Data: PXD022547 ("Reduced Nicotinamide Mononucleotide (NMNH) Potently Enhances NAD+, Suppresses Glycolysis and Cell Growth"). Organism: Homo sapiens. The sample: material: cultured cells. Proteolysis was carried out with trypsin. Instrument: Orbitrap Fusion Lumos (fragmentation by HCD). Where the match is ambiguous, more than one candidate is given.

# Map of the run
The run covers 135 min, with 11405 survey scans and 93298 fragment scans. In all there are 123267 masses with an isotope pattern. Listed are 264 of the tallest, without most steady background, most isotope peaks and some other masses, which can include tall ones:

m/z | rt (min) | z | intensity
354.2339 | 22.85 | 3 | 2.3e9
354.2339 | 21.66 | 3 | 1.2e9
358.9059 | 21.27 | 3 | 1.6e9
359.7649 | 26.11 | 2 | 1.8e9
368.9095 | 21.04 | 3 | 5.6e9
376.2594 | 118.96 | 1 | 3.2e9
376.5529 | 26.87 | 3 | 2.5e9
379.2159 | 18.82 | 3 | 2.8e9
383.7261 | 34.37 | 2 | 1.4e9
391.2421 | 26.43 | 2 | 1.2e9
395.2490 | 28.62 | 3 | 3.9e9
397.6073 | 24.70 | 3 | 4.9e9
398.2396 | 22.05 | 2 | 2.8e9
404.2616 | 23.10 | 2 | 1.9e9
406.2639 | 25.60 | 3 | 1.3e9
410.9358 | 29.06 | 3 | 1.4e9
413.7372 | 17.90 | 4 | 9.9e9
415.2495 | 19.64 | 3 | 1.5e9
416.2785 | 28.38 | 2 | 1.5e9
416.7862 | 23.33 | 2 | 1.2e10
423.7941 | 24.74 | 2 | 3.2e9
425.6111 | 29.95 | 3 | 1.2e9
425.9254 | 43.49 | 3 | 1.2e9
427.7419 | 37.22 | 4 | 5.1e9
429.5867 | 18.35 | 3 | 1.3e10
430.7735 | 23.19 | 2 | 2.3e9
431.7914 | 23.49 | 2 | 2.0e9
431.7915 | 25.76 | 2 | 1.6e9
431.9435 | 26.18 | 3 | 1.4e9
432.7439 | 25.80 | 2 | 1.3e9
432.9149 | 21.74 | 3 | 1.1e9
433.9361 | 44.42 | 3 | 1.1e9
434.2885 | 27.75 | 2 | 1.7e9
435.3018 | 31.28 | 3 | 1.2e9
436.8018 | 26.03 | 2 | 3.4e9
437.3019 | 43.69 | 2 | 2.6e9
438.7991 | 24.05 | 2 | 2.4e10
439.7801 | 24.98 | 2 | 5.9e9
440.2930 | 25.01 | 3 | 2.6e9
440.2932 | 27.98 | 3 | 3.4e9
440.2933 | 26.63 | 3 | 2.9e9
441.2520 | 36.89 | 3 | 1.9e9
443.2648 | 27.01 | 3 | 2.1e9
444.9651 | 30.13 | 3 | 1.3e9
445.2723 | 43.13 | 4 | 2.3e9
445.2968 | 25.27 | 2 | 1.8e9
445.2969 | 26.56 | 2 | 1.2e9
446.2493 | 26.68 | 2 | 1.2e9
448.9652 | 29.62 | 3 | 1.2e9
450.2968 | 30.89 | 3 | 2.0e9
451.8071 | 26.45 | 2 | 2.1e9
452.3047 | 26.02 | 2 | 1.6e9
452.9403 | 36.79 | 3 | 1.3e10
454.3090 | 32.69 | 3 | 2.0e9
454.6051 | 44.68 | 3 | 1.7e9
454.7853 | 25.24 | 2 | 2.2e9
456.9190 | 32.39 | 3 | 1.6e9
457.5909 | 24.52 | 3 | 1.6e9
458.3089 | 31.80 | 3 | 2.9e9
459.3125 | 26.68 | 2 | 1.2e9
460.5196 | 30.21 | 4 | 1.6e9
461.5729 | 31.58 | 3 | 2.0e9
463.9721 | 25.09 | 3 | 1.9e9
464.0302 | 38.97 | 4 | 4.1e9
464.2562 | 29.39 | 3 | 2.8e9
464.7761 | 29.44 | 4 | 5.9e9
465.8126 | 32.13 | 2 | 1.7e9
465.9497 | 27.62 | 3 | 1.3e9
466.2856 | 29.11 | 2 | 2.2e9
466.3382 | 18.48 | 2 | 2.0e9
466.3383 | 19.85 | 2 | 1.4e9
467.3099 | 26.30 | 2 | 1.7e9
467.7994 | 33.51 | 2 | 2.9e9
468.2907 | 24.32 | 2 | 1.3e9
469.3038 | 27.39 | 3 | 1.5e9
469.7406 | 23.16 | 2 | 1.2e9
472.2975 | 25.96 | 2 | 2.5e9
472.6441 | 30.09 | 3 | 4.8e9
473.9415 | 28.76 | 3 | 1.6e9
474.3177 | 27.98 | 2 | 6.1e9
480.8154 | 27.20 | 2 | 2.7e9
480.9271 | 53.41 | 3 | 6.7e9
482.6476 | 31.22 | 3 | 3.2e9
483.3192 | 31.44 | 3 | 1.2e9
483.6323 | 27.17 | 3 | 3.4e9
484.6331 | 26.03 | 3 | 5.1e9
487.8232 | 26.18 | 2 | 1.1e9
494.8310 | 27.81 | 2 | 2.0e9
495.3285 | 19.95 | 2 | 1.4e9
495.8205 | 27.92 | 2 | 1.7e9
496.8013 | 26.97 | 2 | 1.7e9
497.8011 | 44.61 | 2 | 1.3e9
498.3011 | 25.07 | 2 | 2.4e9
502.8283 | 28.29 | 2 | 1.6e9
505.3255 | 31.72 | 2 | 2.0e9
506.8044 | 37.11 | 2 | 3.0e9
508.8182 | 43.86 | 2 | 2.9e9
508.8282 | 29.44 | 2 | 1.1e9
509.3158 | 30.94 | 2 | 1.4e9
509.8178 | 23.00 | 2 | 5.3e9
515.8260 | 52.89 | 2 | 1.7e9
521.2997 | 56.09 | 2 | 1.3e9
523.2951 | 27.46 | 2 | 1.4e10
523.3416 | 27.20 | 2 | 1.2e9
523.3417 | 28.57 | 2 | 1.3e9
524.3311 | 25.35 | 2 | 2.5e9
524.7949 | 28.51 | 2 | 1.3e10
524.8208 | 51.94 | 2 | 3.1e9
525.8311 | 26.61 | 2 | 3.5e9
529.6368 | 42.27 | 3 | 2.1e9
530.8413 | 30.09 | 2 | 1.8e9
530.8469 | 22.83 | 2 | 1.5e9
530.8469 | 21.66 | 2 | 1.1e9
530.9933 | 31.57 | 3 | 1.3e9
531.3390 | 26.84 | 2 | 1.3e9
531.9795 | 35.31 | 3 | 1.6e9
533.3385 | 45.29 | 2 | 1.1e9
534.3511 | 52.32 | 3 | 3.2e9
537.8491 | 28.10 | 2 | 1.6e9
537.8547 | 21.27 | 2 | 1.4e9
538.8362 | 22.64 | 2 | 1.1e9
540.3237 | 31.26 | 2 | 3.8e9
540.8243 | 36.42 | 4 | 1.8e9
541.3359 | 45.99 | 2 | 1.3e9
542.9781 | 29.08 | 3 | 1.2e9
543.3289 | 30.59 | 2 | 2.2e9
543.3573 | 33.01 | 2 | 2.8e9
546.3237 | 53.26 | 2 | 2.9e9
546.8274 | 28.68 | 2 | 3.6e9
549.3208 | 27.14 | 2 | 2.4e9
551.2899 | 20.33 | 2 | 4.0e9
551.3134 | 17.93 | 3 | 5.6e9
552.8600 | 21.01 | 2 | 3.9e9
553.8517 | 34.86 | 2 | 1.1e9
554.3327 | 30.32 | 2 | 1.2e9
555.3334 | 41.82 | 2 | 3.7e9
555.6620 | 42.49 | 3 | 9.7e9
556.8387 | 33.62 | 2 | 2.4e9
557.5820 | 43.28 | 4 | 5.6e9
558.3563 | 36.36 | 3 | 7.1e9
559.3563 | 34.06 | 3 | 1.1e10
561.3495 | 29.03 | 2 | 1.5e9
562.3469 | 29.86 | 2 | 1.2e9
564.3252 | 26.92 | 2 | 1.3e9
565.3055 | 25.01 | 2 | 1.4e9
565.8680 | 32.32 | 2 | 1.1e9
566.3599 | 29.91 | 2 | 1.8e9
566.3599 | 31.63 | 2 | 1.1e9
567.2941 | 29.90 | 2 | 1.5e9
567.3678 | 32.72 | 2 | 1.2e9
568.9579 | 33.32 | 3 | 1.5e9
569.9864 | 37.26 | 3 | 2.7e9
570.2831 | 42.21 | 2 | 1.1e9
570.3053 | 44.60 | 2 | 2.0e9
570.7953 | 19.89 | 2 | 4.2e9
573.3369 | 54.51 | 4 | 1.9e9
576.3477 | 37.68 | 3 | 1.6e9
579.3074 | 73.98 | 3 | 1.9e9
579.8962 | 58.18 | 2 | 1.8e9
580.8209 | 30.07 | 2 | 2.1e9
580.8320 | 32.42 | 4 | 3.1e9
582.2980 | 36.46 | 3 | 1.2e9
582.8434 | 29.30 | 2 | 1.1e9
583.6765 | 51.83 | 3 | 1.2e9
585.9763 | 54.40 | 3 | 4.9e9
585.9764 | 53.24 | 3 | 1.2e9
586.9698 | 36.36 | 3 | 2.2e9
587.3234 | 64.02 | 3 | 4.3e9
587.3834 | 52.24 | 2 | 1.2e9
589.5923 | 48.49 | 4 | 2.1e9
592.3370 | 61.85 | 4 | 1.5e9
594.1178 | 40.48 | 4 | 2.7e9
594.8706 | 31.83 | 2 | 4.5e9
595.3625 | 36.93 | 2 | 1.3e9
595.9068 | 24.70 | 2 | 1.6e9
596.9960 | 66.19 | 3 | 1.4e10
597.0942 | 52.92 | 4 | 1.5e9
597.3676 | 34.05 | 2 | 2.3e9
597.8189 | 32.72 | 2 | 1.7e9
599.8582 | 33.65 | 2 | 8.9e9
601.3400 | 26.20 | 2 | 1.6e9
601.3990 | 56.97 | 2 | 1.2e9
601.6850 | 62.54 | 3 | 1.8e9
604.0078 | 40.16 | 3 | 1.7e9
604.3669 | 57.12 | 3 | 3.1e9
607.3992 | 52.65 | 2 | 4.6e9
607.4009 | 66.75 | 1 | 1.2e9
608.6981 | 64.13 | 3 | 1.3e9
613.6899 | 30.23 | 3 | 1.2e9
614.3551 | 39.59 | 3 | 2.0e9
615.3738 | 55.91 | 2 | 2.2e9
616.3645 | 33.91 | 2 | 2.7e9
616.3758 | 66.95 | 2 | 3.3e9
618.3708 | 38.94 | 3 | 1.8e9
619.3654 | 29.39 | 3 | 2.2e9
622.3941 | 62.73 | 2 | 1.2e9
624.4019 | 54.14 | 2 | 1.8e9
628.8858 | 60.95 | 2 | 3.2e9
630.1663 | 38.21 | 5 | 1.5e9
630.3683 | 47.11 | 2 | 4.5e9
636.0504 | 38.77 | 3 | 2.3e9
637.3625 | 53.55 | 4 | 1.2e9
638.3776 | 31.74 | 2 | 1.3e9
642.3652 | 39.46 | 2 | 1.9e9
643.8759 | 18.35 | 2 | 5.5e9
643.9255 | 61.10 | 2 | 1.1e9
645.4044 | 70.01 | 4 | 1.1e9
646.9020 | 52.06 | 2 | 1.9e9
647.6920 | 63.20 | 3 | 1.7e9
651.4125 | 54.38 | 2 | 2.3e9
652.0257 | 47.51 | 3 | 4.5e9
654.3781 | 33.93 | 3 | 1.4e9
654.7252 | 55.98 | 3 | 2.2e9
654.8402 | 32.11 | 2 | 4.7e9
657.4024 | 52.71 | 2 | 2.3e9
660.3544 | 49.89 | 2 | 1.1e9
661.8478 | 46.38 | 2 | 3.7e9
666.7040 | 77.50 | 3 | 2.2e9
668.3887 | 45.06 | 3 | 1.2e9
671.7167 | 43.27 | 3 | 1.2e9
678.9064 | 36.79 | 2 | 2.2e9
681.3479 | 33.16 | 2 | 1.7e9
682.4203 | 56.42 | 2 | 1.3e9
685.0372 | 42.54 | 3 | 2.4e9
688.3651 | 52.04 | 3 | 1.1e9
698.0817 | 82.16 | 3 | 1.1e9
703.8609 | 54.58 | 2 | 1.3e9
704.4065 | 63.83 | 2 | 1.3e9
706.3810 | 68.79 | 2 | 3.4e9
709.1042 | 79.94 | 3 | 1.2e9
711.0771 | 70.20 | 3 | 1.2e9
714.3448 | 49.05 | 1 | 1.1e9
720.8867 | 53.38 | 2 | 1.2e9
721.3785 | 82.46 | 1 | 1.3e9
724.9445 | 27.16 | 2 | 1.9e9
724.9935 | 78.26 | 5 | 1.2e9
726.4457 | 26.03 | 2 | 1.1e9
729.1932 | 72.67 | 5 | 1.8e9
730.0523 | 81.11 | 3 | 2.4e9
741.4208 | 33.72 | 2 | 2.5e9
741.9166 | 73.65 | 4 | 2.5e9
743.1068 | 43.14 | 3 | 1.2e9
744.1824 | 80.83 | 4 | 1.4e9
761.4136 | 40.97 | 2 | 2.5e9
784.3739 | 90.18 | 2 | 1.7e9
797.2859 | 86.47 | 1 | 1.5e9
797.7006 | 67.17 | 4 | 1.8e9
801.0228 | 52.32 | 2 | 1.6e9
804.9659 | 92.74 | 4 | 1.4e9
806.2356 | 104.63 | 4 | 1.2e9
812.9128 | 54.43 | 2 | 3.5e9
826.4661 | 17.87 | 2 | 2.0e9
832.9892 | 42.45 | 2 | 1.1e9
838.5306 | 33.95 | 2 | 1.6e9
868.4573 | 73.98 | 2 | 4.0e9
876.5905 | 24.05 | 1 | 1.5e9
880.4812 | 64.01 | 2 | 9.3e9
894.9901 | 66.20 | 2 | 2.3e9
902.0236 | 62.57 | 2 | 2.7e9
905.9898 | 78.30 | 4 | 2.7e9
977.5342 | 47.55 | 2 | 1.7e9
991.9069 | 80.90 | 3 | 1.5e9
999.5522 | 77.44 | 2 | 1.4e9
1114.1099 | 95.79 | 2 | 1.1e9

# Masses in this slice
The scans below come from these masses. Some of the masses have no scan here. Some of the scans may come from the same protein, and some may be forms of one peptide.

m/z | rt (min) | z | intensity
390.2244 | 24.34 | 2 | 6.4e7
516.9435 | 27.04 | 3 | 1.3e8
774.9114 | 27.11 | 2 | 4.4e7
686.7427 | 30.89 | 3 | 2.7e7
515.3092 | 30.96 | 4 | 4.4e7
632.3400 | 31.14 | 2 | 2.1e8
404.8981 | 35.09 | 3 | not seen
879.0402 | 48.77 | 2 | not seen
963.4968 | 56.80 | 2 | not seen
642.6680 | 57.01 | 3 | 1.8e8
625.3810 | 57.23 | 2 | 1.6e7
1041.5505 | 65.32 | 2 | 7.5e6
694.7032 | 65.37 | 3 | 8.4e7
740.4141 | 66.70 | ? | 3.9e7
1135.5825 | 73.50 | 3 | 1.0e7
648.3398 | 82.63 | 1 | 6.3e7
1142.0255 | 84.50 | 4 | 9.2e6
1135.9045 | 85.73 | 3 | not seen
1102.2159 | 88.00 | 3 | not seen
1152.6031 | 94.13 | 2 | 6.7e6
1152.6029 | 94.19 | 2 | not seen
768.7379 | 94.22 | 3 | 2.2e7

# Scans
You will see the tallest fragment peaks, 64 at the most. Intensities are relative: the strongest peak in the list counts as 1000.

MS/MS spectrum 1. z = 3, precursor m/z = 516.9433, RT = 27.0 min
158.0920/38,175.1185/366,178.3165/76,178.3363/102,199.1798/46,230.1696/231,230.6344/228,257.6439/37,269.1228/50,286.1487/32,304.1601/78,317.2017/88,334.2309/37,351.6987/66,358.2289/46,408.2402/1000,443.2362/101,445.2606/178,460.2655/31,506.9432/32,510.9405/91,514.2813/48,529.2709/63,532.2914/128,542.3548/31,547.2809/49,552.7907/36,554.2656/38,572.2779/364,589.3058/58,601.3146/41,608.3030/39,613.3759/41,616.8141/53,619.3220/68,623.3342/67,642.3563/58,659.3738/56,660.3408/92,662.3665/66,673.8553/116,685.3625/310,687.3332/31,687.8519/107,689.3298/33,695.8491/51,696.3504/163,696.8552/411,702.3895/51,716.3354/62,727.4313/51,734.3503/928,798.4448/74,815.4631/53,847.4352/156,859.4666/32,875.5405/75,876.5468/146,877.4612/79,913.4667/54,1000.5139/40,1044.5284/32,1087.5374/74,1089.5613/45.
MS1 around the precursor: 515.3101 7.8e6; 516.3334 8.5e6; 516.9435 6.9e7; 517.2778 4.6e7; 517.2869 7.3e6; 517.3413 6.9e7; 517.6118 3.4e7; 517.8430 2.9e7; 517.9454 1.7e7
Marked peaks:
  175.1185 y1 +R
  304.1601 y2 +E
  460.2655 y3 +R
  230.6344 y3^2
  589.3058 y4 +E
  702.3895 y5 +L
  351.6987 y5^2
  408.2402 y6^2 +L
  552.7907 y9^2 +SSD
  616.8141 y10^2 +Q
  317.2017 b1 +[TMT6plex]-S
  445.2606 b2 +Q
  532.2914 b3 +S
  619.3220 b4 +S
  734.3503 b5 +D
  847.4352 b6 +L
  1089.5613 b8 +LE
  623.3342 b9^2 +R
  687.8519 b10^2 +E
  158.0920 y1-NH3
  286.1487 y2-H2O
  443.2362 y3-NH3
  572.2779 y4-NH3
  685.3625 y5-NH3
  798.4448 y6-NH3
  913.4667 y7-NH3
  1087.5374 y9-NH3
  608.3030 y10-NH3^2
  514.2813 b3-H2O
  601.3146 b4-H2O
  716.3354 b5-H2O
  510.9405 p-H2O^3
  230.1696 tag ion
Possible identities:
- [TMT6plex]-SQSSDLLERER	99%
Protein: Mitotic interactor and substrate of PLK1 (MISP, Q8IVT2)

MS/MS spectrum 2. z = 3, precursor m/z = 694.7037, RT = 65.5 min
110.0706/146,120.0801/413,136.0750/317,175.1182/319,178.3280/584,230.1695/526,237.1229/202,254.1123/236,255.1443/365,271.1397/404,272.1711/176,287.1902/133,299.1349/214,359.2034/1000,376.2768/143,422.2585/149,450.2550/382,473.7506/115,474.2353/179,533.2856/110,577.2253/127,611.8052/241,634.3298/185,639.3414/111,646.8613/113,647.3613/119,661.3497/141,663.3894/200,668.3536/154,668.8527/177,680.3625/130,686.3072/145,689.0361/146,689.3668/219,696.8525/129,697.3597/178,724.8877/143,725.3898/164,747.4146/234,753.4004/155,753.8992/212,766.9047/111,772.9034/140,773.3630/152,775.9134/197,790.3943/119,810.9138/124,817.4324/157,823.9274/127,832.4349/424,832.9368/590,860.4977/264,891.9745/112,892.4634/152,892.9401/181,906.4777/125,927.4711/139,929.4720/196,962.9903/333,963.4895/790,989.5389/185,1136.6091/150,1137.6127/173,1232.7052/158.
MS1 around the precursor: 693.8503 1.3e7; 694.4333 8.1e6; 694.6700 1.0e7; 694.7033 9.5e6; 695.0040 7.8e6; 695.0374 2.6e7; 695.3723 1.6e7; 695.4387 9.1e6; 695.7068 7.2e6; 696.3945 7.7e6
Marked peaks:
  175.1182 y1 +R
  272.1711 y2 +P
  533.2856 y4 +NF
  634.3298 y5 +T
  747.4146 y6 +L
  860.4977 y7 +L
  989.5389 y8 +E
  1136.6091 y9 +F
  646.8613 y10^2 +R
  287.1902 b1 +[TMT6plex]-G
  450.2550 b2 +Y
  661.3497 b4 +PN
  790.3943 b5 +E
  473.7506 b6^2 +R
  611.8052 b8^2 +FE
  668.3536 b9^2 +L
  724.8877 b10^2 +L
  832.4349 b12^2 +TN
  255.1443 y2-NH3
  773.3630 b5-NH3
  929.4720 b6-NH3
  766.9047 b11-NH3^2
  823.9274 b12-NH3^2
  422.2585 a2
  120.0801 immonium F
  136.0750 immonium Y
  230.1695 tag ion
  647.3613 y10^2 isotope
  668.8527 b9^2 isotope
  725.3898 b10^2 isotope
  832.9368 b12^2 isotope
  1137.6127 y9 isotope
Possible identities:
- [TMT6plex]-GYPNERFELLTNFPR	99%
Protein: UBX domain-containing protein 7 (UBXN7, O94888)

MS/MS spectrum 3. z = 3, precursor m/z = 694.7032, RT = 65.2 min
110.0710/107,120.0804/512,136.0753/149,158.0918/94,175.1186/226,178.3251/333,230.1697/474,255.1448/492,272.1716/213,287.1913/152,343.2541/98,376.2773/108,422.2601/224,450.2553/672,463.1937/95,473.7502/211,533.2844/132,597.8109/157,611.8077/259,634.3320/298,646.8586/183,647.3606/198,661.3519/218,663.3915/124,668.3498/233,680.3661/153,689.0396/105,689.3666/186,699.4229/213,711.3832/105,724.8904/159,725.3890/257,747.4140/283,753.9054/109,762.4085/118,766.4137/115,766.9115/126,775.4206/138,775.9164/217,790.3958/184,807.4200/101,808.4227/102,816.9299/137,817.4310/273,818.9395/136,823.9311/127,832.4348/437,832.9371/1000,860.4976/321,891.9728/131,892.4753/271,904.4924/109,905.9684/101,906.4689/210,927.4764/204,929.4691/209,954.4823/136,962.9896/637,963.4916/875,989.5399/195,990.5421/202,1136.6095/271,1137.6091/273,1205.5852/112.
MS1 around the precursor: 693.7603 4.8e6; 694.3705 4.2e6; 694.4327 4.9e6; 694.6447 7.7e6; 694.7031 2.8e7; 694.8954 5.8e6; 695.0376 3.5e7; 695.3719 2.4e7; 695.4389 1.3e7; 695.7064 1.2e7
Same precursor as scan 2 and at about the same time. The peaks in common include scan 2's y2, y4, y5, y6, y7, y8, y9 and y10^2.
Marked peaks:
  175.1186 y1 +R
  272.1716 y2 +P
  533.2844 y4 +NF
  634.3320 y5 +T
  747.4140 y6 +L
  860.4976 y7 +L
  989.5399 y8 +E
  1136.6095 y9 +F
  646.8586 y10^2 +R
  711.3832 y11^2 +E
  816.9299 y13^2 +PN
  287.1913 b1 +[TMT6plex]-G
  450.2553 b2 +Y
  661.3519 b4 +PN
  790.3958 b5 +E
  473.7502 b6^2 +R
  611.8077 b8^2 +FE
  668.3498 b9^2 +L
  724.8904 b10^2 +L
  775.4206 b11^2 +T
  832.4348 b12^2 +N
  905.9684 b13^2 +F
  158.0918 y1-NH3
  255.1448 y2-NH3
  808.4227 y13-NH3^2
  929.4691 b6-NH3
  1205.5852 b8-NH3
  766.4137 b11-H2O^2
  422.2601 a2
  120.0804 immonium F
  136.0753 immonium Y
  230.1697 tag ion
  647.3606 y10^2 isotope
  725.3890 b10^2 isotope
  766.9115 b11-H2O^2 isotope
  775.9164 b11^2 isotope
  906.4689 b13^2 isotope
  990.5421 y8 isotope
  1137.6091 y9 isotope
Possible identities:
- [TMT6plex]-GYPNERFELLTNFPR	99%
Protein: UBX domain-containing protein 7 (UBXN7, O94888)

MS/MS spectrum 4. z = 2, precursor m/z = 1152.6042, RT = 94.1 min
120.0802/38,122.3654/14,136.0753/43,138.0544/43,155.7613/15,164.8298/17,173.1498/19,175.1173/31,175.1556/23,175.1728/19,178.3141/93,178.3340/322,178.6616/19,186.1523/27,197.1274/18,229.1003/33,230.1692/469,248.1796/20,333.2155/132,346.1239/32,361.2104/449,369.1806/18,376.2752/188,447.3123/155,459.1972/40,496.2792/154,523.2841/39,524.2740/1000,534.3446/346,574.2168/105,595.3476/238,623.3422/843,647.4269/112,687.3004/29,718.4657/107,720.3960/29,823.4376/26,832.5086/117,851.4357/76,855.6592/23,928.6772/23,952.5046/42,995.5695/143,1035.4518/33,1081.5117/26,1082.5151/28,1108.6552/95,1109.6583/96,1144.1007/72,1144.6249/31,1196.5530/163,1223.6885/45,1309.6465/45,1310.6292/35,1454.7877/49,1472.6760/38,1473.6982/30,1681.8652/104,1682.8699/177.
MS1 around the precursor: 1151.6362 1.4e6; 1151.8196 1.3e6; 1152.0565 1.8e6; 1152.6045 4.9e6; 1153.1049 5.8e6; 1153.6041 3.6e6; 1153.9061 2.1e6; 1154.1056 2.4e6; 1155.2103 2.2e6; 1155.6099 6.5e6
Marked peaks:
  376.2752 y1 +K[TMT6plex]
  447.3123 y2 +A
  534.3446 y3 +S
  647.4269 y4 +I
  718.4657 y5 +A
  832.5086 y6 +N
  995.5695 y7 +Y
  1108.6552 y8 +I
  1223.6885 y9 +D
  1681.8652 y13
  361.2104 b1 +[TMT6plex]-M
  524.2740 b2 +Y
  623.3422 b3 +V
  720.3960 b4 +P
  851.4357 b5 +M
  1196.5530 b8 +TED
  1309.6465 b9 +I
  333.2155 a1
  496.2792 a2
  595.3476 a3
  823.4376 a5
  1144.1007 p-NH3^2
  197.1274 int(VP)
  229.1003 int(PM)
  346.1239 int(TED)
  574.2168 int(PMTED)
  687.3004 int(PMTEDI)
  136.0753 immonium Y
  230.1692 tag ion
  1109.6583 y8 isotope
  1682.8699 y13 isotope
Possible identities:
- [TMT6plex]-MYVPMTEDIYNAISAK[TMT6plex]	99%
Protein: Long-chain fatty acid transport protein 2 (SLC27A2, O14975)

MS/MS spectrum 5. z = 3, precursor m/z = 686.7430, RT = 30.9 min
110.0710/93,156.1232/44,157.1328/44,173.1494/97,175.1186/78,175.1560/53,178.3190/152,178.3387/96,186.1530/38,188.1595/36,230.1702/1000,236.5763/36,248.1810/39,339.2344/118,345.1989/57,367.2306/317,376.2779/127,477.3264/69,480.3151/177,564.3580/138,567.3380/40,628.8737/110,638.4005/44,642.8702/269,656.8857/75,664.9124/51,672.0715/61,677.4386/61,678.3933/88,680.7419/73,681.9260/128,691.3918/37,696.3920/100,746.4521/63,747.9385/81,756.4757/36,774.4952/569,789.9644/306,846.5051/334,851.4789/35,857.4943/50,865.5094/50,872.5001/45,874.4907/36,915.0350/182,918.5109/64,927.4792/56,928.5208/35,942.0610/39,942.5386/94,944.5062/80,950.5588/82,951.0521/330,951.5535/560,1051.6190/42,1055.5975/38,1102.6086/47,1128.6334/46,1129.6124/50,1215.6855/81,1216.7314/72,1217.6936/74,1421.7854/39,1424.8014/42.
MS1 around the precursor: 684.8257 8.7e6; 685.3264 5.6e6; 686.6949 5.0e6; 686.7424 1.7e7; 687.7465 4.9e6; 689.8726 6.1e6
Marked peaks:
  376.2779 y1 +K[TMT6plex]
  477.3264 y2 +T
  564.3580 y3 +S
  677.4386 y4 +L
  774.4952 y5 +P
  638.4005 y8^2 +SGK[TMT6plex]
  681.9260 y9^2 +S
  746.4521 y10^2 +E
  789.9644 y11^2 +S
  846.5051 y12^2 +L
  367.2306 b1 +[TMT6plex]-H
  480.3151 b2 +L
  696.3920 b4 +SE
  927.4792 b7 +SSG
  642.8702 b8^2 +K[TMT6plex]
  691.3918 b9^2 +P
  747.9385 b10^2 +L
  756.4757 y5-H2O
  339.2344 a1
  680.7419 p-H2O^3
  110.0710 immonium H
  230.1702 tag ion
Possible identities:
- [TMT6plex]-HLSESSGK[TMT6plex]PLSTK[TMT6plex]	99%
Protein: Mitotic interactor and substrate of PLK1 (MISP, Q8IVT2)

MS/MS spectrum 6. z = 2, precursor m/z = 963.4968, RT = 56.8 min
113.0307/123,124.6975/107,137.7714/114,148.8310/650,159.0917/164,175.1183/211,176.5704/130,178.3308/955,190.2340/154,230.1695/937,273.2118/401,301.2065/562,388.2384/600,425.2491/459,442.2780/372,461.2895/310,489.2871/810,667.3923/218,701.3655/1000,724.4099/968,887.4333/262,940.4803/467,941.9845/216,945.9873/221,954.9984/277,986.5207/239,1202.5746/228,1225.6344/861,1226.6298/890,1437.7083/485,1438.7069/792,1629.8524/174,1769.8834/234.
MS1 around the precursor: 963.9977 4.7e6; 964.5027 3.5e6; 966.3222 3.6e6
Marked peaks:
  175.1183 y1 +R
  442.2780 y4 +PGL
  667.3923 y6 +PQ
  724.4099 y7 +G
  940.4803 y9 +SE
  1225.6344 y11 +WV
  1437.7083 y13 +PD
  301.2065 b1 +[TMT6plex]-A
  388.2384 b2 +S
  489.2871 b3 +T
  701.3655 b5 +PD
  887.4333 b6 +W
  986.5207 b7 +V
  1202.5746 b9 +SE
  425.2491 y4-NH3
  273.2118 a1
  461.2895 a3
  954.9984 p-NH3^2
  159.0917 immonium W
  230.1695 tag ion
  1226.6298 y11 isotope
  1438.7069 y13 isotope
Possible identities:
- [TMT6plex]-ASTPDWVSEGPQPGLR	99%
Protein: Mitotic interactor and substrate of PLK1 (MISP, Q8IVT2)

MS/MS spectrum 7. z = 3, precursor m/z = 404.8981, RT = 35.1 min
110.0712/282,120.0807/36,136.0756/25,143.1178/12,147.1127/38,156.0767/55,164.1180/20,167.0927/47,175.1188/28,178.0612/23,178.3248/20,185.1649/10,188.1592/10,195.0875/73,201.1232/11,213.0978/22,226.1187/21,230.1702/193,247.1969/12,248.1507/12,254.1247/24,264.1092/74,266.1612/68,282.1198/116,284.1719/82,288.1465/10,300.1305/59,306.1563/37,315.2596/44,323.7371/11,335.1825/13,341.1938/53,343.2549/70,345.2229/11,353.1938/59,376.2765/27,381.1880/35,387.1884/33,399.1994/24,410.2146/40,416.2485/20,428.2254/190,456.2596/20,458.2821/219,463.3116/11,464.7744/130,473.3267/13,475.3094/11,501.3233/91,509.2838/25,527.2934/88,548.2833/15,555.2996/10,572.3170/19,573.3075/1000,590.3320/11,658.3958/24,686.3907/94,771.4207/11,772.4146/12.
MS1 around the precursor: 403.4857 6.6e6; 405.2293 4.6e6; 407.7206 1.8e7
Marked peaks: nothing assigned
Possible identities: unassigned

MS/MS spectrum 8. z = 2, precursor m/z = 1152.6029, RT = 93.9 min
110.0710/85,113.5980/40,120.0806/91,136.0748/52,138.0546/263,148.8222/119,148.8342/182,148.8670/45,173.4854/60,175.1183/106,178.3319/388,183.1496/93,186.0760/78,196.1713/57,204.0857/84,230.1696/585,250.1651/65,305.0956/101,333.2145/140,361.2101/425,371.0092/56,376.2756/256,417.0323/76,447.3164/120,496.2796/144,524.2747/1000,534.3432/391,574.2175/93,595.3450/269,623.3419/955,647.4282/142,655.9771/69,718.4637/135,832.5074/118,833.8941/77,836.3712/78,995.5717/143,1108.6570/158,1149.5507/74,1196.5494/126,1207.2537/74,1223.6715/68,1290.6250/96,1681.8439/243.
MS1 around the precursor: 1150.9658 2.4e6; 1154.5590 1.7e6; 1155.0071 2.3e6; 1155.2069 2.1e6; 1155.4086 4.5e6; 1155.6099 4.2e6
Same precursor as scan 4 and at about the same time. Recurring here: scan 4's y2, y3, y4, y5, y6, y7, y8 and y9.
Marked peaks:
  376.2756 y1 +K[TMT6plex]
  447.3164 y2 +A
  534.3432 y3 +S
  647.4282 y4 +I
  718.4637 y5 +A
  832.5074 y6 +N
  995.5717 y7 +Y
  1108.6570 y8 +I
  1223.6715 y9 +D
  361.2101 b1 +[TMT6plex]-M
  524.2747 b2 +Y
  623.3419 b3 +V
  1196.5494 b8
  333.2145 a1
  496.2796 a2
  595.3450 a3
  574.2175 int(PMTED)
  136.0748 immonium Y
  230.1696 tag ion
Possible identities:
- [TMT6plex]-MYVPMTEDIYNAISAK[TMT6plex]	99%
Protein: Long-chain fatty acid transport protein 2 (SLC27A2, O14975)

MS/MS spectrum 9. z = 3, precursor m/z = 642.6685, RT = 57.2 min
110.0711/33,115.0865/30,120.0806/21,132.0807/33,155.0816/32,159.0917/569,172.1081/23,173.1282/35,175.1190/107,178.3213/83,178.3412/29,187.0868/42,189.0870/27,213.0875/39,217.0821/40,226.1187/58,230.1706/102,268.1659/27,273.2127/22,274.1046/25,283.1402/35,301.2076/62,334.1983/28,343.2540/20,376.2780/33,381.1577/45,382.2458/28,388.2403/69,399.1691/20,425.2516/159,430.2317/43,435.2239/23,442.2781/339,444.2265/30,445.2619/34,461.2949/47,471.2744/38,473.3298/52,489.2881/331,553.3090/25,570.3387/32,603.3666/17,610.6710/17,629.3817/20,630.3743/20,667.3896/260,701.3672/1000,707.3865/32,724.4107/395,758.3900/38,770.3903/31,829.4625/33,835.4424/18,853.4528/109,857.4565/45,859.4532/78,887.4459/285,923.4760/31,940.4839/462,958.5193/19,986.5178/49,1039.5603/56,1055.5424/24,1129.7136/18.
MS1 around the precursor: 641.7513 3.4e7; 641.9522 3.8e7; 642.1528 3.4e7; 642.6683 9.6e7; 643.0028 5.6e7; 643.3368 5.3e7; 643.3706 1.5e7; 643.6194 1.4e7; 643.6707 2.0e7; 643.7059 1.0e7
Same neutral mass as scan 6, at another charge and at about the same time. Shared peaks include that scan's b5, b6, b7, y1, y4, y6, y7 and y9.
Marked peaks:
  175.1190 y1 +R
  442.2781 y4 +PGL
  570.3387 y5 +Q
  667.3896 y6 +P
  334.1983 y6^2
  724.4107 y7 +G
  853.4528 y8 +E
  940.4839 y9 +S
  1039.5603 y10 +V
  301.2076 b1 +[TMT6plex]-A
  388.2403 b2 +S
  489.2881 b3 +T
  701.3672 b5 +PD
  887.4459 b6 +W
  986.5178 b7 +V
  425.2516 y4-NH3
  553.3090 y5-NH3
  707.3865 y7-NH3
  835.4424 y8-H2O
  471.2744 b3-H2O
  1055.5424 b8-H2O
  273.2127 a1
  461.2949 a3
  859.4532 a6
  958.5193 a7
  155.0816 int(GP)
  189.0870 int(ST)
  213.0875 int(PD)
  217.0821 int(SE)
  226.1187 int(PQ)
  268.1659 int(PGL)
  274.1046 int(SEG)
  283.1402 int(GPQ)
  399.1691 int(PDW)
  159.0917 immonium W
  230.1706 tag ion
Possible identities:
- [TMT6plex]-ASTPDWVSEGPQPGLR	99%
Protein: Mitotic interactor and substrate of PLK1 (MISP, Q8IVT2)

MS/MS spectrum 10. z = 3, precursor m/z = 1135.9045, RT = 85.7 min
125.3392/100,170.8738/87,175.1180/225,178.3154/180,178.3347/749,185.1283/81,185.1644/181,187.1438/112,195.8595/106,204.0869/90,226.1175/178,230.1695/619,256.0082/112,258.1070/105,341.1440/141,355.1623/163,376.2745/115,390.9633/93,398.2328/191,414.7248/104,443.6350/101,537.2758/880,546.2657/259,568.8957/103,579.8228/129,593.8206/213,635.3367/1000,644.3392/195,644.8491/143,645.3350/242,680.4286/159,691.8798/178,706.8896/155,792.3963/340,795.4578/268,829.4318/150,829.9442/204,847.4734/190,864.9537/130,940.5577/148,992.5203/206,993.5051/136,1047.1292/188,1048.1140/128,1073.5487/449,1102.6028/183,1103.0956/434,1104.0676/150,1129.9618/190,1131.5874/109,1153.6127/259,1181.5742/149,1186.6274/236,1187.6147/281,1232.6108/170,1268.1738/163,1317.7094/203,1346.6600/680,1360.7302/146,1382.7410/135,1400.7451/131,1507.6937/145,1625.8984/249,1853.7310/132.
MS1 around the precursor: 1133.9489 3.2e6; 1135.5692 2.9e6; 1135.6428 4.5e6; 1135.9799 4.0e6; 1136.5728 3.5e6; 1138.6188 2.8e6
Marked peaks:
  546.2657 y4
  645.3350 y5 +V
  792.3963 y6 +F
  992.5203 y8 +TV
  1346.6600 y11 +PQE
  680.4286 b4
  795.4578 b5 +D
  398.2328 b5^2
  1073.5487 b7 +YD
  537.2758 b7^2
  1186.6274 b8 +I
  593.8206 b8^2
  644.3392 b9^2 +T
  1400.7451 b10 +L
  829.4318 b12^2 +QE
  864.9537 b13^2 +A
  1232.6108 y10-NH3
  635.3367 b9-H2O^2
  1382.7410 b10-H2O
  691.8798 b10-H2O^2
  226.1175 int(PQ)
  258.1070 int(QE)
  355.1623 int(PQE)
  230.1695 tag ion
Possible identities:
- [TMT6plex]-LSHLDYDITLQEAGLC[Carbamidomethyl]PQETVFVQERN picked at isotope +1	99%
Protein: UBX domain-containing protein 7 (UBXN7, O94888)

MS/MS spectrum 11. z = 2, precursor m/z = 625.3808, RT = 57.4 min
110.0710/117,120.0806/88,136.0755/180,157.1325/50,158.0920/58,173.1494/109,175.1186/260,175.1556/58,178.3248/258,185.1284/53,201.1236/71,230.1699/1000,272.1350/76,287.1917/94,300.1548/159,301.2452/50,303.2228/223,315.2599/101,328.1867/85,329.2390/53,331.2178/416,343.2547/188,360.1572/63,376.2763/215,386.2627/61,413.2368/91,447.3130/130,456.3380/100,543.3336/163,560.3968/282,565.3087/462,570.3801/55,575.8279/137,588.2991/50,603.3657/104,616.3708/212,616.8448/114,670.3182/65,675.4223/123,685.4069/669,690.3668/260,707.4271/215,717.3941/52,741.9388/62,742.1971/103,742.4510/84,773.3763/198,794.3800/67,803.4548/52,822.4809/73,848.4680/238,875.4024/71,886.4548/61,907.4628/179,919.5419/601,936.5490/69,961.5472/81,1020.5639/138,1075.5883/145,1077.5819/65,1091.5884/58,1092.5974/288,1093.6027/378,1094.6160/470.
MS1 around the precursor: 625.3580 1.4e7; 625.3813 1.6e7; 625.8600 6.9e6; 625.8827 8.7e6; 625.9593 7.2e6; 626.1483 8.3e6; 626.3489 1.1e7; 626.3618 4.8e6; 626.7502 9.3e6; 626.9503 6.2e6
Marked peaks:
  376.2763 y1 +K[TMT6plex]
  447.3130 y2 +A
  560.3968 y3 +L
  675.4223 y4 +D
  919.5419 y6 +PF
  331.2178 b1 +[TMT6plex]-T
  690.3668 b4 +PFD
  803.4548 b5 +L
  303.2228 a1
  616.3708 p-H2O^2
  300.1548 int(DLA)
  360.1572 int(PFD)
  120.0806 immonium F
  230.1699 tag ion
Possible identities:
- [TMT6plex]-TPFDLAK[TMT6plex]	99%
Protein: Activating signal cointegrator 1 (TRIP4, Q15650)
Probably mixed in: [TMT6plex]-LLNDYLNR [z=2] - y1 175.1186, b2 456.3380, y4 565.3087, b3 570.3801, b4 685.4069, y6 794.3800, b5 848.4680, y7 907.4628

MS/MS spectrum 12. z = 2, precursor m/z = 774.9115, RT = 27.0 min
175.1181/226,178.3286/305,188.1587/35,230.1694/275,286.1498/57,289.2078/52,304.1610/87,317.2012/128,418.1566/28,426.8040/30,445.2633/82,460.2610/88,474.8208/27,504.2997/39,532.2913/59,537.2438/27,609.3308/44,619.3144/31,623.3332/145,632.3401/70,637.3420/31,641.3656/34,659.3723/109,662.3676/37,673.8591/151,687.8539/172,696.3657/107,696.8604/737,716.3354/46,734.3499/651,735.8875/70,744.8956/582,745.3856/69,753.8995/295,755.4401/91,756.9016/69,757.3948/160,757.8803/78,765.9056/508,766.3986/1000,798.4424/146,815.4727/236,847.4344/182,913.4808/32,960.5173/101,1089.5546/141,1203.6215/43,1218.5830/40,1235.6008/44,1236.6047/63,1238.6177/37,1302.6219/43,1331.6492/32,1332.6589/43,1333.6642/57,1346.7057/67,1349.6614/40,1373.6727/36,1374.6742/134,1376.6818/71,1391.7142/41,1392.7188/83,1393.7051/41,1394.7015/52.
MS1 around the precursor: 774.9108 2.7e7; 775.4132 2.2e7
The same neutral mass as scan 1, in a different charge state and at about the same time. Recurring here: scan 1's b5, b6, b8, b9^2, b10^2, y1, y2 and y3.
Marked peaks:
  175.1181 y1 +R
  304.1610 y2 +E
  460.2610 y3 +R
  815.4727 y6 +LLE
  317.2012 b1 +[TMT6plex]-S
  445.2633 b2 +Q
  532.2913 b3 +S
  734.3499 b5 +SD
  847.4344 b6 +L
  960.5173 b7 +L
  1089.5546 b8 +E
  623.3332 b9^2 +R
  687.8539 b10^2 +E
  286.1498 y2-H2O
  798.4424 y6-NH3
  716.3354 b5-H2O
  289.2078 a1
  504.2997 a3
  765.9056 p-H2O^2
  766.3986 p-NH3^2
  418.1566 int(QSSD)
  230.1694 tag ion
Possible identities:
- [TMT6plex]-SQSSDLLERER	99%
Protein: Mitotic interactor and substrate of PLK1 (MISP, Q8IVT2)

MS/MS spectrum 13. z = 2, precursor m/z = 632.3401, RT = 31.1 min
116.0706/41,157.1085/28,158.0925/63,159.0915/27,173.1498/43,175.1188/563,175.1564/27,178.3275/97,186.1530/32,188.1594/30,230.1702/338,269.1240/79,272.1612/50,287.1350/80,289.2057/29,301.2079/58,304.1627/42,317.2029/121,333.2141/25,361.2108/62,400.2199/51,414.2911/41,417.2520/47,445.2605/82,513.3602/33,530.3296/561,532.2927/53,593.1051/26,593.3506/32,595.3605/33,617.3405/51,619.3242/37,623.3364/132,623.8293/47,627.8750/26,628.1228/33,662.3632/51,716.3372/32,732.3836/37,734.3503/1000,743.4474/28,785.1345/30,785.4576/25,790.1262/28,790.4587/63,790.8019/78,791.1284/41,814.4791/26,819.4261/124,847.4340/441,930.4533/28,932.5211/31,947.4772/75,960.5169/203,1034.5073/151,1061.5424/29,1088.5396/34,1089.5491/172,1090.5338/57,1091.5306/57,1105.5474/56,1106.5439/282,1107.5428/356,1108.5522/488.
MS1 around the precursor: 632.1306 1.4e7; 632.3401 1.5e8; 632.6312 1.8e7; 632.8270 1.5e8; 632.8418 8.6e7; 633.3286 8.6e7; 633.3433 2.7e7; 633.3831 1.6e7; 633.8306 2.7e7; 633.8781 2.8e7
Against scan 1, the neutral mass is about 285.14 Da lighter. Shared peaks include scan 1's b1, b2, b3, b4, b5, b6, y1 and y2.
Marked peaks:
  175.1188 y1 +R
  304.1627 y2 +E
  530.3296 y4 +LL
  732.3836 y6 +SD
  819.4261 y7 +S
  947.4772 y8 +Q
  317.2029 b1 +[TMT6plex]-S
  445.2605 b2 +Q
  532.2927 b3 +S
  619.3242 b4 +S
  734.3503 b5 +D
  847.4340 b6 +L
  960.5169 b7 +L
  157.1085 y1-H2O
  158.0925 y1-NH3
  287.1350 y2-NH3
  400.2199 y3-NH3
  930.4533 y8-NH3
  716.3372 b5-H2O
  289.2057 a1
  932.5211 a7
  623.3364 p-H2O^2
  623.8293 p-NH3^2
  230.1702 tag ion
Possible identities:
- [TMT6plex]-SQSSDLLER	99%
Protein: Mitotic interactor and substrate of PLK1 (MISP, Q8IVT2)

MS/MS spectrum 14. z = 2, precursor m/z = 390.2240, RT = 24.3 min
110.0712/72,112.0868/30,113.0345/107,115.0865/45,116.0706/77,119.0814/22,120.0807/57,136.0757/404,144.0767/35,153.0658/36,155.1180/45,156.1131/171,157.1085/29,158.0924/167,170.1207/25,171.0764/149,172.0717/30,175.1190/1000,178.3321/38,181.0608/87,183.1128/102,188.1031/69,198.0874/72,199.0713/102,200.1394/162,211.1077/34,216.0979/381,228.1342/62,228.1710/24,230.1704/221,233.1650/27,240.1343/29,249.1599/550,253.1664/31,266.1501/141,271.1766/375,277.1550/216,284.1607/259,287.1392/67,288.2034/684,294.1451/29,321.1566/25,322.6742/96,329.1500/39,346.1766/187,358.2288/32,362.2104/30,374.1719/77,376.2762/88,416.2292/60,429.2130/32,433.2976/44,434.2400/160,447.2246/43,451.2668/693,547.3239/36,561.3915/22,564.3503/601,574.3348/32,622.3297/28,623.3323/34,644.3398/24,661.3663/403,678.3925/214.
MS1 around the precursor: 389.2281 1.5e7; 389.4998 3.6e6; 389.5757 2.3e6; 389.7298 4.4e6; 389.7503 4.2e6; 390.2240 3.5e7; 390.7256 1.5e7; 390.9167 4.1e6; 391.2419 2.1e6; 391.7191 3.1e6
Marked peaks:
  175.1190 y1 +R
  451.2668 y3 +LY
  564.3503 y4 +L
  216.0979 b3 +GAS
  157.1085 y1-H2O
  158.0924 y1-NH3
  321.1566 y2-NH3
  434.2400 y3-NH3
  547.3239 y4-NH3
  198.0874 b3-H2O
  188.1031 a3
  112.0868 immonium R-NH3
  136.0757 immonium Y
Possible identities:
- GASLLYR	35%
- GASLIYR	35%
- something unlisted	30%
I/L variants: identical fragment masses.
Protein: Receptor expression-enhancing protein 4 (REEP4, Q9H6H4) (or a close relative), if the peptide is right

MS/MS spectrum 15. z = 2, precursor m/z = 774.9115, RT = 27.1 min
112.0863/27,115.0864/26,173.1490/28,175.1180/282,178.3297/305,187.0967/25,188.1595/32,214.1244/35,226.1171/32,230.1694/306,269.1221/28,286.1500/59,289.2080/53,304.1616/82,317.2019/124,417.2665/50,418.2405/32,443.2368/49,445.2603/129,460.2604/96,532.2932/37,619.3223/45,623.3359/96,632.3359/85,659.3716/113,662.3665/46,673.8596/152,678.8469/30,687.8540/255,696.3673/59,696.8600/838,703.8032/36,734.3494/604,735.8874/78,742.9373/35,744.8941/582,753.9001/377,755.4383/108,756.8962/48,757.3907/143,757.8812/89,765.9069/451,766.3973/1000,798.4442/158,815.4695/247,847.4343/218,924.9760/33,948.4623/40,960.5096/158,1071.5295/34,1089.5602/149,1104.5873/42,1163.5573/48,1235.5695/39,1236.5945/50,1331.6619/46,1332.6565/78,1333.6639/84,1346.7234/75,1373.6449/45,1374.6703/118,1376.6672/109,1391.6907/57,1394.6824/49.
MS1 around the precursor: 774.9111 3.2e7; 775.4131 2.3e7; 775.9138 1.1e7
The same precursor as scan 12 and at about the same time. Shared peaks include that scan's b7, b8, b9^2, b10^2, y1, y2, y3 and y6.
Marked peaks:
  175.1180 y1 +R
  304.1616 y2 +E
  460.2604 y3 +R
  815.4695 y6 +LLE
  317.2019 b1 +[TMT6plex]-S
  445.2603 b2 +Q
  532.2932 b3 +S
  619.3223 b4 +S
  734.3494 b5 +D
  847.4343 b6 +L
  960.5096 b7 +L
  1089.5602 b8 +E
  623.3359 b9^2 +R
  687.8540 b10^2 +E
  286.1500 y2-H2O
  443.2368 y3-NH3
  798.4442 y6-NH3
  678.8469 b10-H2O^2
  289.2080 a1
  417.2665 a2
  765.9069 p-H2O^2
  766.3973 p-NH3^2
  112.0863 immonium R-NH3
  230.1694 tag ion
Possible identities:
- [TMT6plex]-SQSSDLLERER	99%
Protein: Mitotic interactor and substrate of PLK1 (MISP, Q8IVT2)

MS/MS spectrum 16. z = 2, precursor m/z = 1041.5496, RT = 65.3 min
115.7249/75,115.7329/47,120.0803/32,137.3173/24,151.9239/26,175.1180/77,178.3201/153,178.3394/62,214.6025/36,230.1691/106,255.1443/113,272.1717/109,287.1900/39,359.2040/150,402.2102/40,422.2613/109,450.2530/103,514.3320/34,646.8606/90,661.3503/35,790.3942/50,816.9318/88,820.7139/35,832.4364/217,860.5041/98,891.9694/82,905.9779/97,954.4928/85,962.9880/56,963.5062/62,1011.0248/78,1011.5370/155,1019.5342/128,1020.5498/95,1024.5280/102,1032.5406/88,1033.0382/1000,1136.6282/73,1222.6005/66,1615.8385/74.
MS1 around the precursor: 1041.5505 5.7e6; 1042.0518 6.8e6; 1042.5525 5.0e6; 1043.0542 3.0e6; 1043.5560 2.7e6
Same neutral mass as scan 3, at another charge and at about the same time. The peaks in common include that scan's b12^2, b13^2, y1, y2, y7, y9, y10^2 and y13^2.
Marked peaks:
  175.1180 y1 +R
  272.1717 y2 +P
  860.5041 y7
  1136.6282 y9 +FE
  646.8606 y10^2 +R
  816.9318 y13^2 +PNE
  287.1900 b1 +[TMT6plex]-G
  450.2530 b2 +Y
  661.3503 b4 +PN
  790.3942 b5 +E
  1222.6005 b8 +RFE
  832.4364 b12^2
  905.9779 b13^2 +F
  954.4928 b14^2 +P
  255.1443 y2-NH3
  402.2102 y3-NH3
  1615.8385 y13-NH3
  422.2613 a2
  1032.5406 p-H2O^2
  1033.0382 p-NH3^2
  120.0803 immonium F
  230.1691 tag ion
Possible identities:
- [TMT6plex]-GYPNERFELLTNFPR	99%
Protein: UBX domain-containing protein 7 (UBXN7, O94888)

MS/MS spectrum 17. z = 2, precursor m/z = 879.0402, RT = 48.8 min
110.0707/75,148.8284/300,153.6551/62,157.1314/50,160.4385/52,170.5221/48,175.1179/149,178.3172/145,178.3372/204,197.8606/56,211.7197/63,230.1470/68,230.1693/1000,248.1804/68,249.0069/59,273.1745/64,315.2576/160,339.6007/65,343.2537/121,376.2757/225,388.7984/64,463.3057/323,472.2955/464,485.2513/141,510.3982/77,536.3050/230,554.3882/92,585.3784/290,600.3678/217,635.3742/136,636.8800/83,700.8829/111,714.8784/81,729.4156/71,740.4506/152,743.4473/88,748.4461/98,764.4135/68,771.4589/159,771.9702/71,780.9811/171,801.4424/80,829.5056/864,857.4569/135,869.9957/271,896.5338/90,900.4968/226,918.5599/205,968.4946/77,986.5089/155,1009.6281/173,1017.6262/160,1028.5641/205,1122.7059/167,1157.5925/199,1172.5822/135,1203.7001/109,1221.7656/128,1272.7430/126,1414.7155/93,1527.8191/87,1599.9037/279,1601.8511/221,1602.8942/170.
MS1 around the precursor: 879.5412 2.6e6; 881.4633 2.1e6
Marked peaks:
  376.2757 y1 +K[TMT6plex]
  536.3050 y2 +C[Carbamidomethyl]
  635.3742 y3 +V
  748.4461 y4 +L
  918.5599 y6 +GL
  1017.6262 y7 +V
  1203.7001 y9 +GE
  780.9811 y10^2 +K[TMT6plex]
  829.5056 y11^2 +P
  554.3882 b3 +VPK[TMT6plex]
  740.4506 b5 +GE
  896.5338 b7 +VG
  1009.6281 b8 +L
  1122.7059 b9 +L
  1221.7656 b10 +V
  771.9702 y10-H2O^2
  230.1693 tag ion
Possible identities:
- VPK[TMT6plex]GEVGLLVC[Carbamidomethyl]K[TMT6plex]	99%
Protein: Long-chain fatty acid transport protein 2 (SLC27A2, O14975)

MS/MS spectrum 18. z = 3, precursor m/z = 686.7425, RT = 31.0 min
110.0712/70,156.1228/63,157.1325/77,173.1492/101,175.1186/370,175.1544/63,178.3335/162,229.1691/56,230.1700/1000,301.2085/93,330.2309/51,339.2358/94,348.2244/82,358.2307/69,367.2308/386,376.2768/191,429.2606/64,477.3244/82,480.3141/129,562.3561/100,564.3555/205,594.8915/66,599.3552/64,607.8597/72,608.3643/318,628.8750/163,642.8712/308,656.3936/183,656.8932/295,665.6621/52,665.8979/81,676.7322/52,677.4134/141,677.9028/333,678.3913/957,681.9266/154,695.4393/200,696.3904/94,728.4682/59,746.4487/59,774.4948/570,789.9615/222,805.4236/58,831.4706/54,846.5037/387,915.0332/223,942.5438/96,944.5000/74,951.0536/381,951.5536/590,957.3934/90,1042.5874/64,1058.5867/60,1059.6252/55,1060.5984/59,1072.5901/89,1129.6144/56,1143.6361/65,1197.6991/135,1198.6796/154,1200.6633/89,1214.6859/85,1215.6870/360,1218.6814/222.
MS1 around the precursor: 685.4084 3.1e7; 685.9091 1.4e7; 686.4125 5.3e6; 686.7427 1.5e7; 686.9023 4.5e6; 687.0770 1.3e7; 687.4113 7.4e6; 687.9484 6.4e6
Same precursor as scan 5 and at about the same time. Recurring here: that scan's y1, y2, y3, y5, y9^2, y10^2, y11^2 and y12^2.
Marked peaks:
  376.2768 y1 +K[TMT6plex]
  477.3244 y2 +T
  564.3555 y3 +S
  774.4948 y5 +PL
  594.8915 y7^2 +GK[TMT6plex]
  681.9266 y9^2 +SS
  746.4487 y10^2 +E
  789.9615 y11^2 +S
  846.5037 y12^2 +L
  367.2308 b1 +[TMT6plex]-H
  480.3141 b2 +L
  696.3904 b4 +SE
  642.8712 b8^2
  339.2358 a1
  110.0712 immonium H
  230.1700 tag ion
Possible identities:
- [TMT6plex]-HLSESSGK[TMT6plex]PLSTK[TMT6plex]	99%
Protein: Mitotic interactor and substrate of PLK1 (MISP, Q8IVT2)

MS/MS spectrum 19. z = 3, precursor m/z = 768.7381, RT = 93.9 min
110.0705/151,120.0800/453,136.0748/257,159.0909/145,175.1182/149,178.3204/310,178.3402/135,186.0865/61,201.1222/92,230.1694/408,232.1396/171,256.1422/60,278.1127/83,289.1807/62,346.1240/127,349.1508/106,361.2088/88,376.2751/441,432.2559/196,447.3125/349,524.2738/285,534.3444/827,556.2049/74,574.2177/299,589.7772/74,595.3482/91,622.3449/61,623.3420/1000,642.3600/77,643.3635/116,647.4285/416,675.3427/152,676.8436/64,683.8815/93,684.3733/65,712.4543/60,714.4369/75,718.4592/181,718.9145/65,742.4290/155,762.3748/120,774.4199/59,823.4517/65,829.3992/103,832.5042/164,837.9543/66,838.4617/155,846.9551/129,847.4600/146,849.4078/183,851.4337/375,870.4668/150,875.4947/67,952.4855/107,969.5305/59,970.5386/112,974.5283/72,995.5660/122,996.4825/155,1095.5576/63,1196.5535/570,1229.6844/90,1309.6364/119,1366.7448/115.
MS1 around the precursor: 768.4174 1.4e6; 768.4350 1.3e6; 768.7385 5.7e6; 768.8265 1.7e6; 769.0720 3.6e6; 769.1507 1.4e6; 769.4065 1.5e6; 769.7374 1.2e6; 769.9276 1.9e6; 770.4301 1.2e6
Same neutral mass as scan 8, at another charge and at about the same time. The peaks in common include that scan's b8, y1, y2, y3, y4, y5, y6 and y7.
Marked peaks:
  376.2751 y1 +K[TMT6plex]
  447.3125 y2 +A
  534.3444 y3 +S
  647.4285 y4 +I
  718.4592 y5 +A
  832.5042 y6 +N
  995.5660 y7 +Y
  361.2088 b1 +[TMT6plex]-M
  524.2738 b2 +Y
  623.3420 b3 +V
  851.4337 b5 +PM
  952.4855 b6 +T
  1196.5535 b8 +ED
  1309.6364 b9 +I
  595.3482 a3
  186.0865 int(NA)
  201.1222 int(IS)
  278.1127 int(YN)
  346.1240 int(TED)
  349.1508 int(YNA)
  574.2177 int(PMTED)
  136.0748 immonium Y
  230.1694 tag ion
Possible identities:
- [TMT6plex]-MYVPMTEDIYNAISAK[TMT6plex]	99%
Protein: Long-chain fatty acid transport protein 2 (SLC27A2, O14975)

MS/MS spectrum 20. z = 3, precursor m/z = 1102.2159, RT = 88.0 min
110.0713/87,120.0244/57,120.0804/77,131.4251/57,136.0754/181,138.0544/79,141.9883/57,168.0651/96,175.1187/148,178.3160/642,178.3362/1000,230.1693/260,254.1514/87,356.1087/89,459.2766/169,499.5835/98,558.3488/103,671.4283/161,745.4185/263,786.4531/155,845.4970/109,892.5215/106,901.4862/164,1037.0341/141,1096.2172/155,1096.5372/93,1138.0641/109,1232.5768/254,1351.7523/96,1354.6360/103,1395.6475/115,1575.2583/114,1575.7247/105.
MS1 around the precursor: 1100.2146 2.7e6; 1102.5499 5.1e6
Marked peaks:
  175.1187 y1 +R
  745.4185 y10^2
  1037.0341 y15^2
  1138.0641 y17^2 +SD
  459.2766 b2 +[TMT6plex]-TQ
  558.3488 b3 +V
  671.4283 b4 +I
  786.4531 b5 +D
  901.4862 b6 +D
  1232.5768 b9 +ESD
  1395.6475 b10 +Y
  1096.2172 p-H2O^3
  1096.5372 p-NH3^3
  120.0804 immonium F
  136.0754 immonium Y
  230.1693 tag ion
Possible identities:
- [TMT6plex]-TQVIDDESDYFASDSNQWLSK[TMT6plex]LER	90%
Protein: Activating signal cointegrator 1 (TRIP4, Q15650)

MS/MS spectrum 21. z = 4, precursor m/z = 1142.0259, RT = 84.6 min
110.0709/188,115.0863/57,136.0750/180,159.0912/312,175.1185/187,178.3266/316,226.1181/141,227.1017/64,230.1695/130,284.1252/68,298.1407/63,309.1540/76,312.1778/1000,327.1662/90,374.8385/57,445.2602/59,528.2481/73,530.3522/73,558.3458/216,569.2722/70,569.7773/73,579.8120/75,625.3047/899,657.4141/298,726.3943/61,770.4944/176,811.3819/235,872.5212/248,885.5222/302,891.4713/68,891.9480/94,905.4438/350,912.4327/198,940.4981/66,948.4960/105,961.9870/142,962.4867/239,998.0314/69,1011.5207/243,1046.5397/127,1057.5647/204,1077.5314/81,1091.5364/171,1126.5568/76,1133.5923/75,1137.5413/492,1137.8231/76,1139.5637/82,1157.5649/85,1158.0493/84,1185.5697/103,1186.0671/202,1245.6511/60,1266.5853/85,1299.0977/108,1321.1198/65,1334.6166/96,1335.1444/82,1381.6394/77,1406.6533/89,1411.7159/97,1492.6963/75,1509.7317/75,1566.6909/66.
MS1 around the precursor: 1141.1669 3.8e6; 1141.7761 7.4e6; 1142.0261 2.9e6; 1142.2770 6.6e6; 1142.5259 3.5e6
Marked peaks:
  175.1185 y1 +R
  312.1778 y2 +H
  528.2481 y4 +TD
  625.3047 y5 +P
  811.3819 y6 +W
  912.4327 y7 +T
  1137.5413 y9 +PQ
  569.2722 y9^2
  1266.5853 y10 +E
  1566.6909 y13 +GQD
  445.2602 b3 +[TMT6plex]-GTG
  558.3458 b4 +L
  657.4141 b5 +V
  770.4944 b6 +L
  885.5222 b7 +D
  1057.5647 b9 +GD
  1245.6511 b11 +TS
  905.4438 b15^2
  961.9870 b16^2 +L
  1011.5207 b17^2 +V
  1091.5364 b18^2 +C[Carbamidomethyl]
  1185.5697 b20^2 +MG
  530.3522 a4
  226.1181 int(PQ)
  227.1017 int(PE)
  284.1252 int(GPE)
  298.1407 int(PEA)
  309.1540 int(PQT-H2O)
  327.1662 int(PQT)
  110.0709 immonium H
  136.0750 immonium Y
  159.0912 immonium W
  230.1695 tag ion
  569.7773 y9^2 isotope
  962.4867 b16^2 isotope
  1186.0671 b20^2 isotope
Possible identities:
- [TMT6plex]-GTGLVLDGDTSYTYHLVC[Carbamidomethyl]MGPEASGWGQDEPQTWPTDHR picked at isotope +2	99%
Protein: Mitotic interactor and substrate of PLK1 (MISP, Q8IVT2)

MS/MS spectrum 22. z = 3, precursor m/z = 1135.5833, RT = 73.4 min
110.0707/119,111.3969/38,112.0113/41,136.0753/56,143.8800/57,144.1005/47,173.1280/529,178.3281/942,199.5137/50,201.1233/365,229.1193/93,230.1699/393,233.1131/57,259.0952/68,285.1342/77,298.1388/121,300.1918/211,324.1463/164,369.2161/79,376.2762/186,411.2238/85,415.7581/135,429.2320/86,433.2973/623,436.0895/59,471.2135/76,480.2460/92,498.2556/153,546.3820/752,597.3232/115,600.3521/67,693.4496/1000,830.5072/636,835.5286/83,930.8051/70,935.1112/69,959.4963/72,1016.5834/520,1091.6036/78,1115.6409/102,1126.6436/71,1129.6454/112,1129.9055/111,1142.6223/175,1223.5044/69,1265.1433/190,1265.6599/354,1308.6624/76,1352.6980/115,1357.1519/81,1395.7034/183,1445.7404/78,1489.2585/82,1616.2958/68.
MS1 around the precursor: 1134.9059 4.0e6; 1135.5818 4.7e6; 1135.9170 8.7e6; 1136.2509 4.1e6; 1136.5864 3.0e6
Marked peaks:
  376.2762 y1 +K[TMT6plex]
  433.2973 y2 +G
  546.3820 y3 +L
  693.4496 y4 +F
  830.5072 y5 +H
  415.7581 y5^2
  1016.5834 y6 +W
  1115.6409 y7 +V
  1265.1433 y17^2
  1308.6624 y18^2 +S
  1395.7034 y20^2 +SS
  201.1233 b2 +SL
  300.1918 b3 +V
  429.2320 b4 +E
  411.2238 b4-H2O
  498.2556 b5-H2O
  597.3232 b6-H2O
  173.1280 a2
  1129.9055 p-NH3^3
  229.1193 int(VE)
  285.1342 int(HF)
  324.1463 int(WH)
  471.2135 int(WHF)
  110.0707 immonium H
  230.1699 tag ion
Possible identities:
- SLVESVSSSPNK[TMT6plex]ESNEEEQVWHFLGK[TMT6plex]	99%
Protein: Inorganic pyrophosphatase 2, mitochondrial (PPA2, Q9H2U2)

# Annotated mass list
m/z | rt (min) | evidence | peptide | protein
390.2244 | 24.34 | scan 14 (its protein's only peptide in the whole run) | GASLLYR (only a guess) | REEP4 (or a close relative), if the peptide is right (rests on one peptide)
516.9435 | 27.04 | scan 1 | [TMT6plex]-SQSSDLLERER | MISP
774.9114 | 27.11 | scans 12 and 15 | [TMT6plex]-SQSSDLLERER | MISP
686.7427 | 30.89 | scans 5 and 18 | [TMT6plex]-HLSESSGK[TMT6plex]PLSTK[TMT6plex] | MISP
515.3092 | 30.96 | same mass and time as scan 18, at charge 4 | [TMT6plex]-HLSESSGK[TMT6plex]PLSTK[TMT6plex] | MISP
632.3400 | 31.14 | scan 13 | [TMT6plex]-SQSSDLLER | MISP
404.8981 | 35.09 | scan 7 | not assigned | -
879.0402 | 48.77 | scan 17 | VPK[TMT6plex]GEVGLLVC[Carbamidomethyl]K[TMT6plex] | SLC27A2
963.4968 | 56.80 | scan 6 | [TMT6plex]-ASTPDWVSEGPQPGLR | MISP
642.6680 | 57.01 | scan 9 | [TMT6plex]-ASTPDWVSEGPQPGLR | MISP
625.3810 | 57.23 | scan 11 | [TMT6plex]-TPFDLAK[TMT6plex] | TRIP4
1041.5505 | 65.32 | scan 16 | [TMT6plex]-GYPNERFELLTNFPR | UBXN7
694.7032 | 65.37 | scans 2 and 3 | [TMT6plex]-GYPNERFELLTNFPR | UBXN7
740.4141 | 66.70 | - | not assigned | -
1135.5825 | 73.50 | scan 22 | SLVESVSSSPNK[TMT6plex]ESNEEEQVWHFLGK[TMT6plex] | PPA2
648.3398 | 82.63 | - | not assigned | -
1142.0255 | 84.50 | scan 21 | [TMT6plex]-GTGLVLDGDTSYTYHLVC[Carbamidomethyl]MGPEASGWGQDEPQTWPTDHR picked at isotope +2 | MISP
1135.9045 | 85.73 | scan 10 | [TMT6plex]-LSHLDYDITLQEAGLC[Carbamidomethyl]PQETVFVQERN picked at isotope +1 | UBXN7
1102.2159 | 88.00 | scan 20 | [TMT6plex]-TQVIDDESDYFASDSNQWLSK[TMT6plex]LER | TRIP4
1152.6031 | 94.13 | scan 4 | [TMT6plex]-MYVPMTEDIYNAISAK[TMT6plex] | SLC27A2
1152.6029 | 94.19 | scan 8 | [TMT6plex]-MYVPMTEDIYNAISAK[TMT6plex] | SLC27A2
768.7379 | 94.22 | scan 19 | [TMT6plex]-MYVPMTEDIYNAISAK[TMT6plex] | SLC27A2

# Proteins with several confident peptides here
- Scans 1, 5, 6, 9, 12, 13, 15, 18 and 21: 5 peptides of Mitotic interactor and substrate of PLK1 (MISP, Q8IVT2). These scans cover residues 18-56, 375-390, 469-481 and 541-551 of its 679 residues.
- Scans 2, 3, 10 and 16: 2 peptides of UBX domain-containing protein 7 (UBXN7, O94888). These scans cover residues 446-460 and 463-489 of its 489 residues.
- Scans 4, 8, 17 and 19: 2 peptides of Long-chain fatty acid transport protein 2 (SLC27A2, O14975). These scans cover residues 417-428 and 601-616 of its 620 residues.
- Scans 11 and 20: 2 peptides of Activating signal cointegrator 1 (TRIP4, Q15650). These scans cover residues 129-135 and 280-303 of its 581 residues.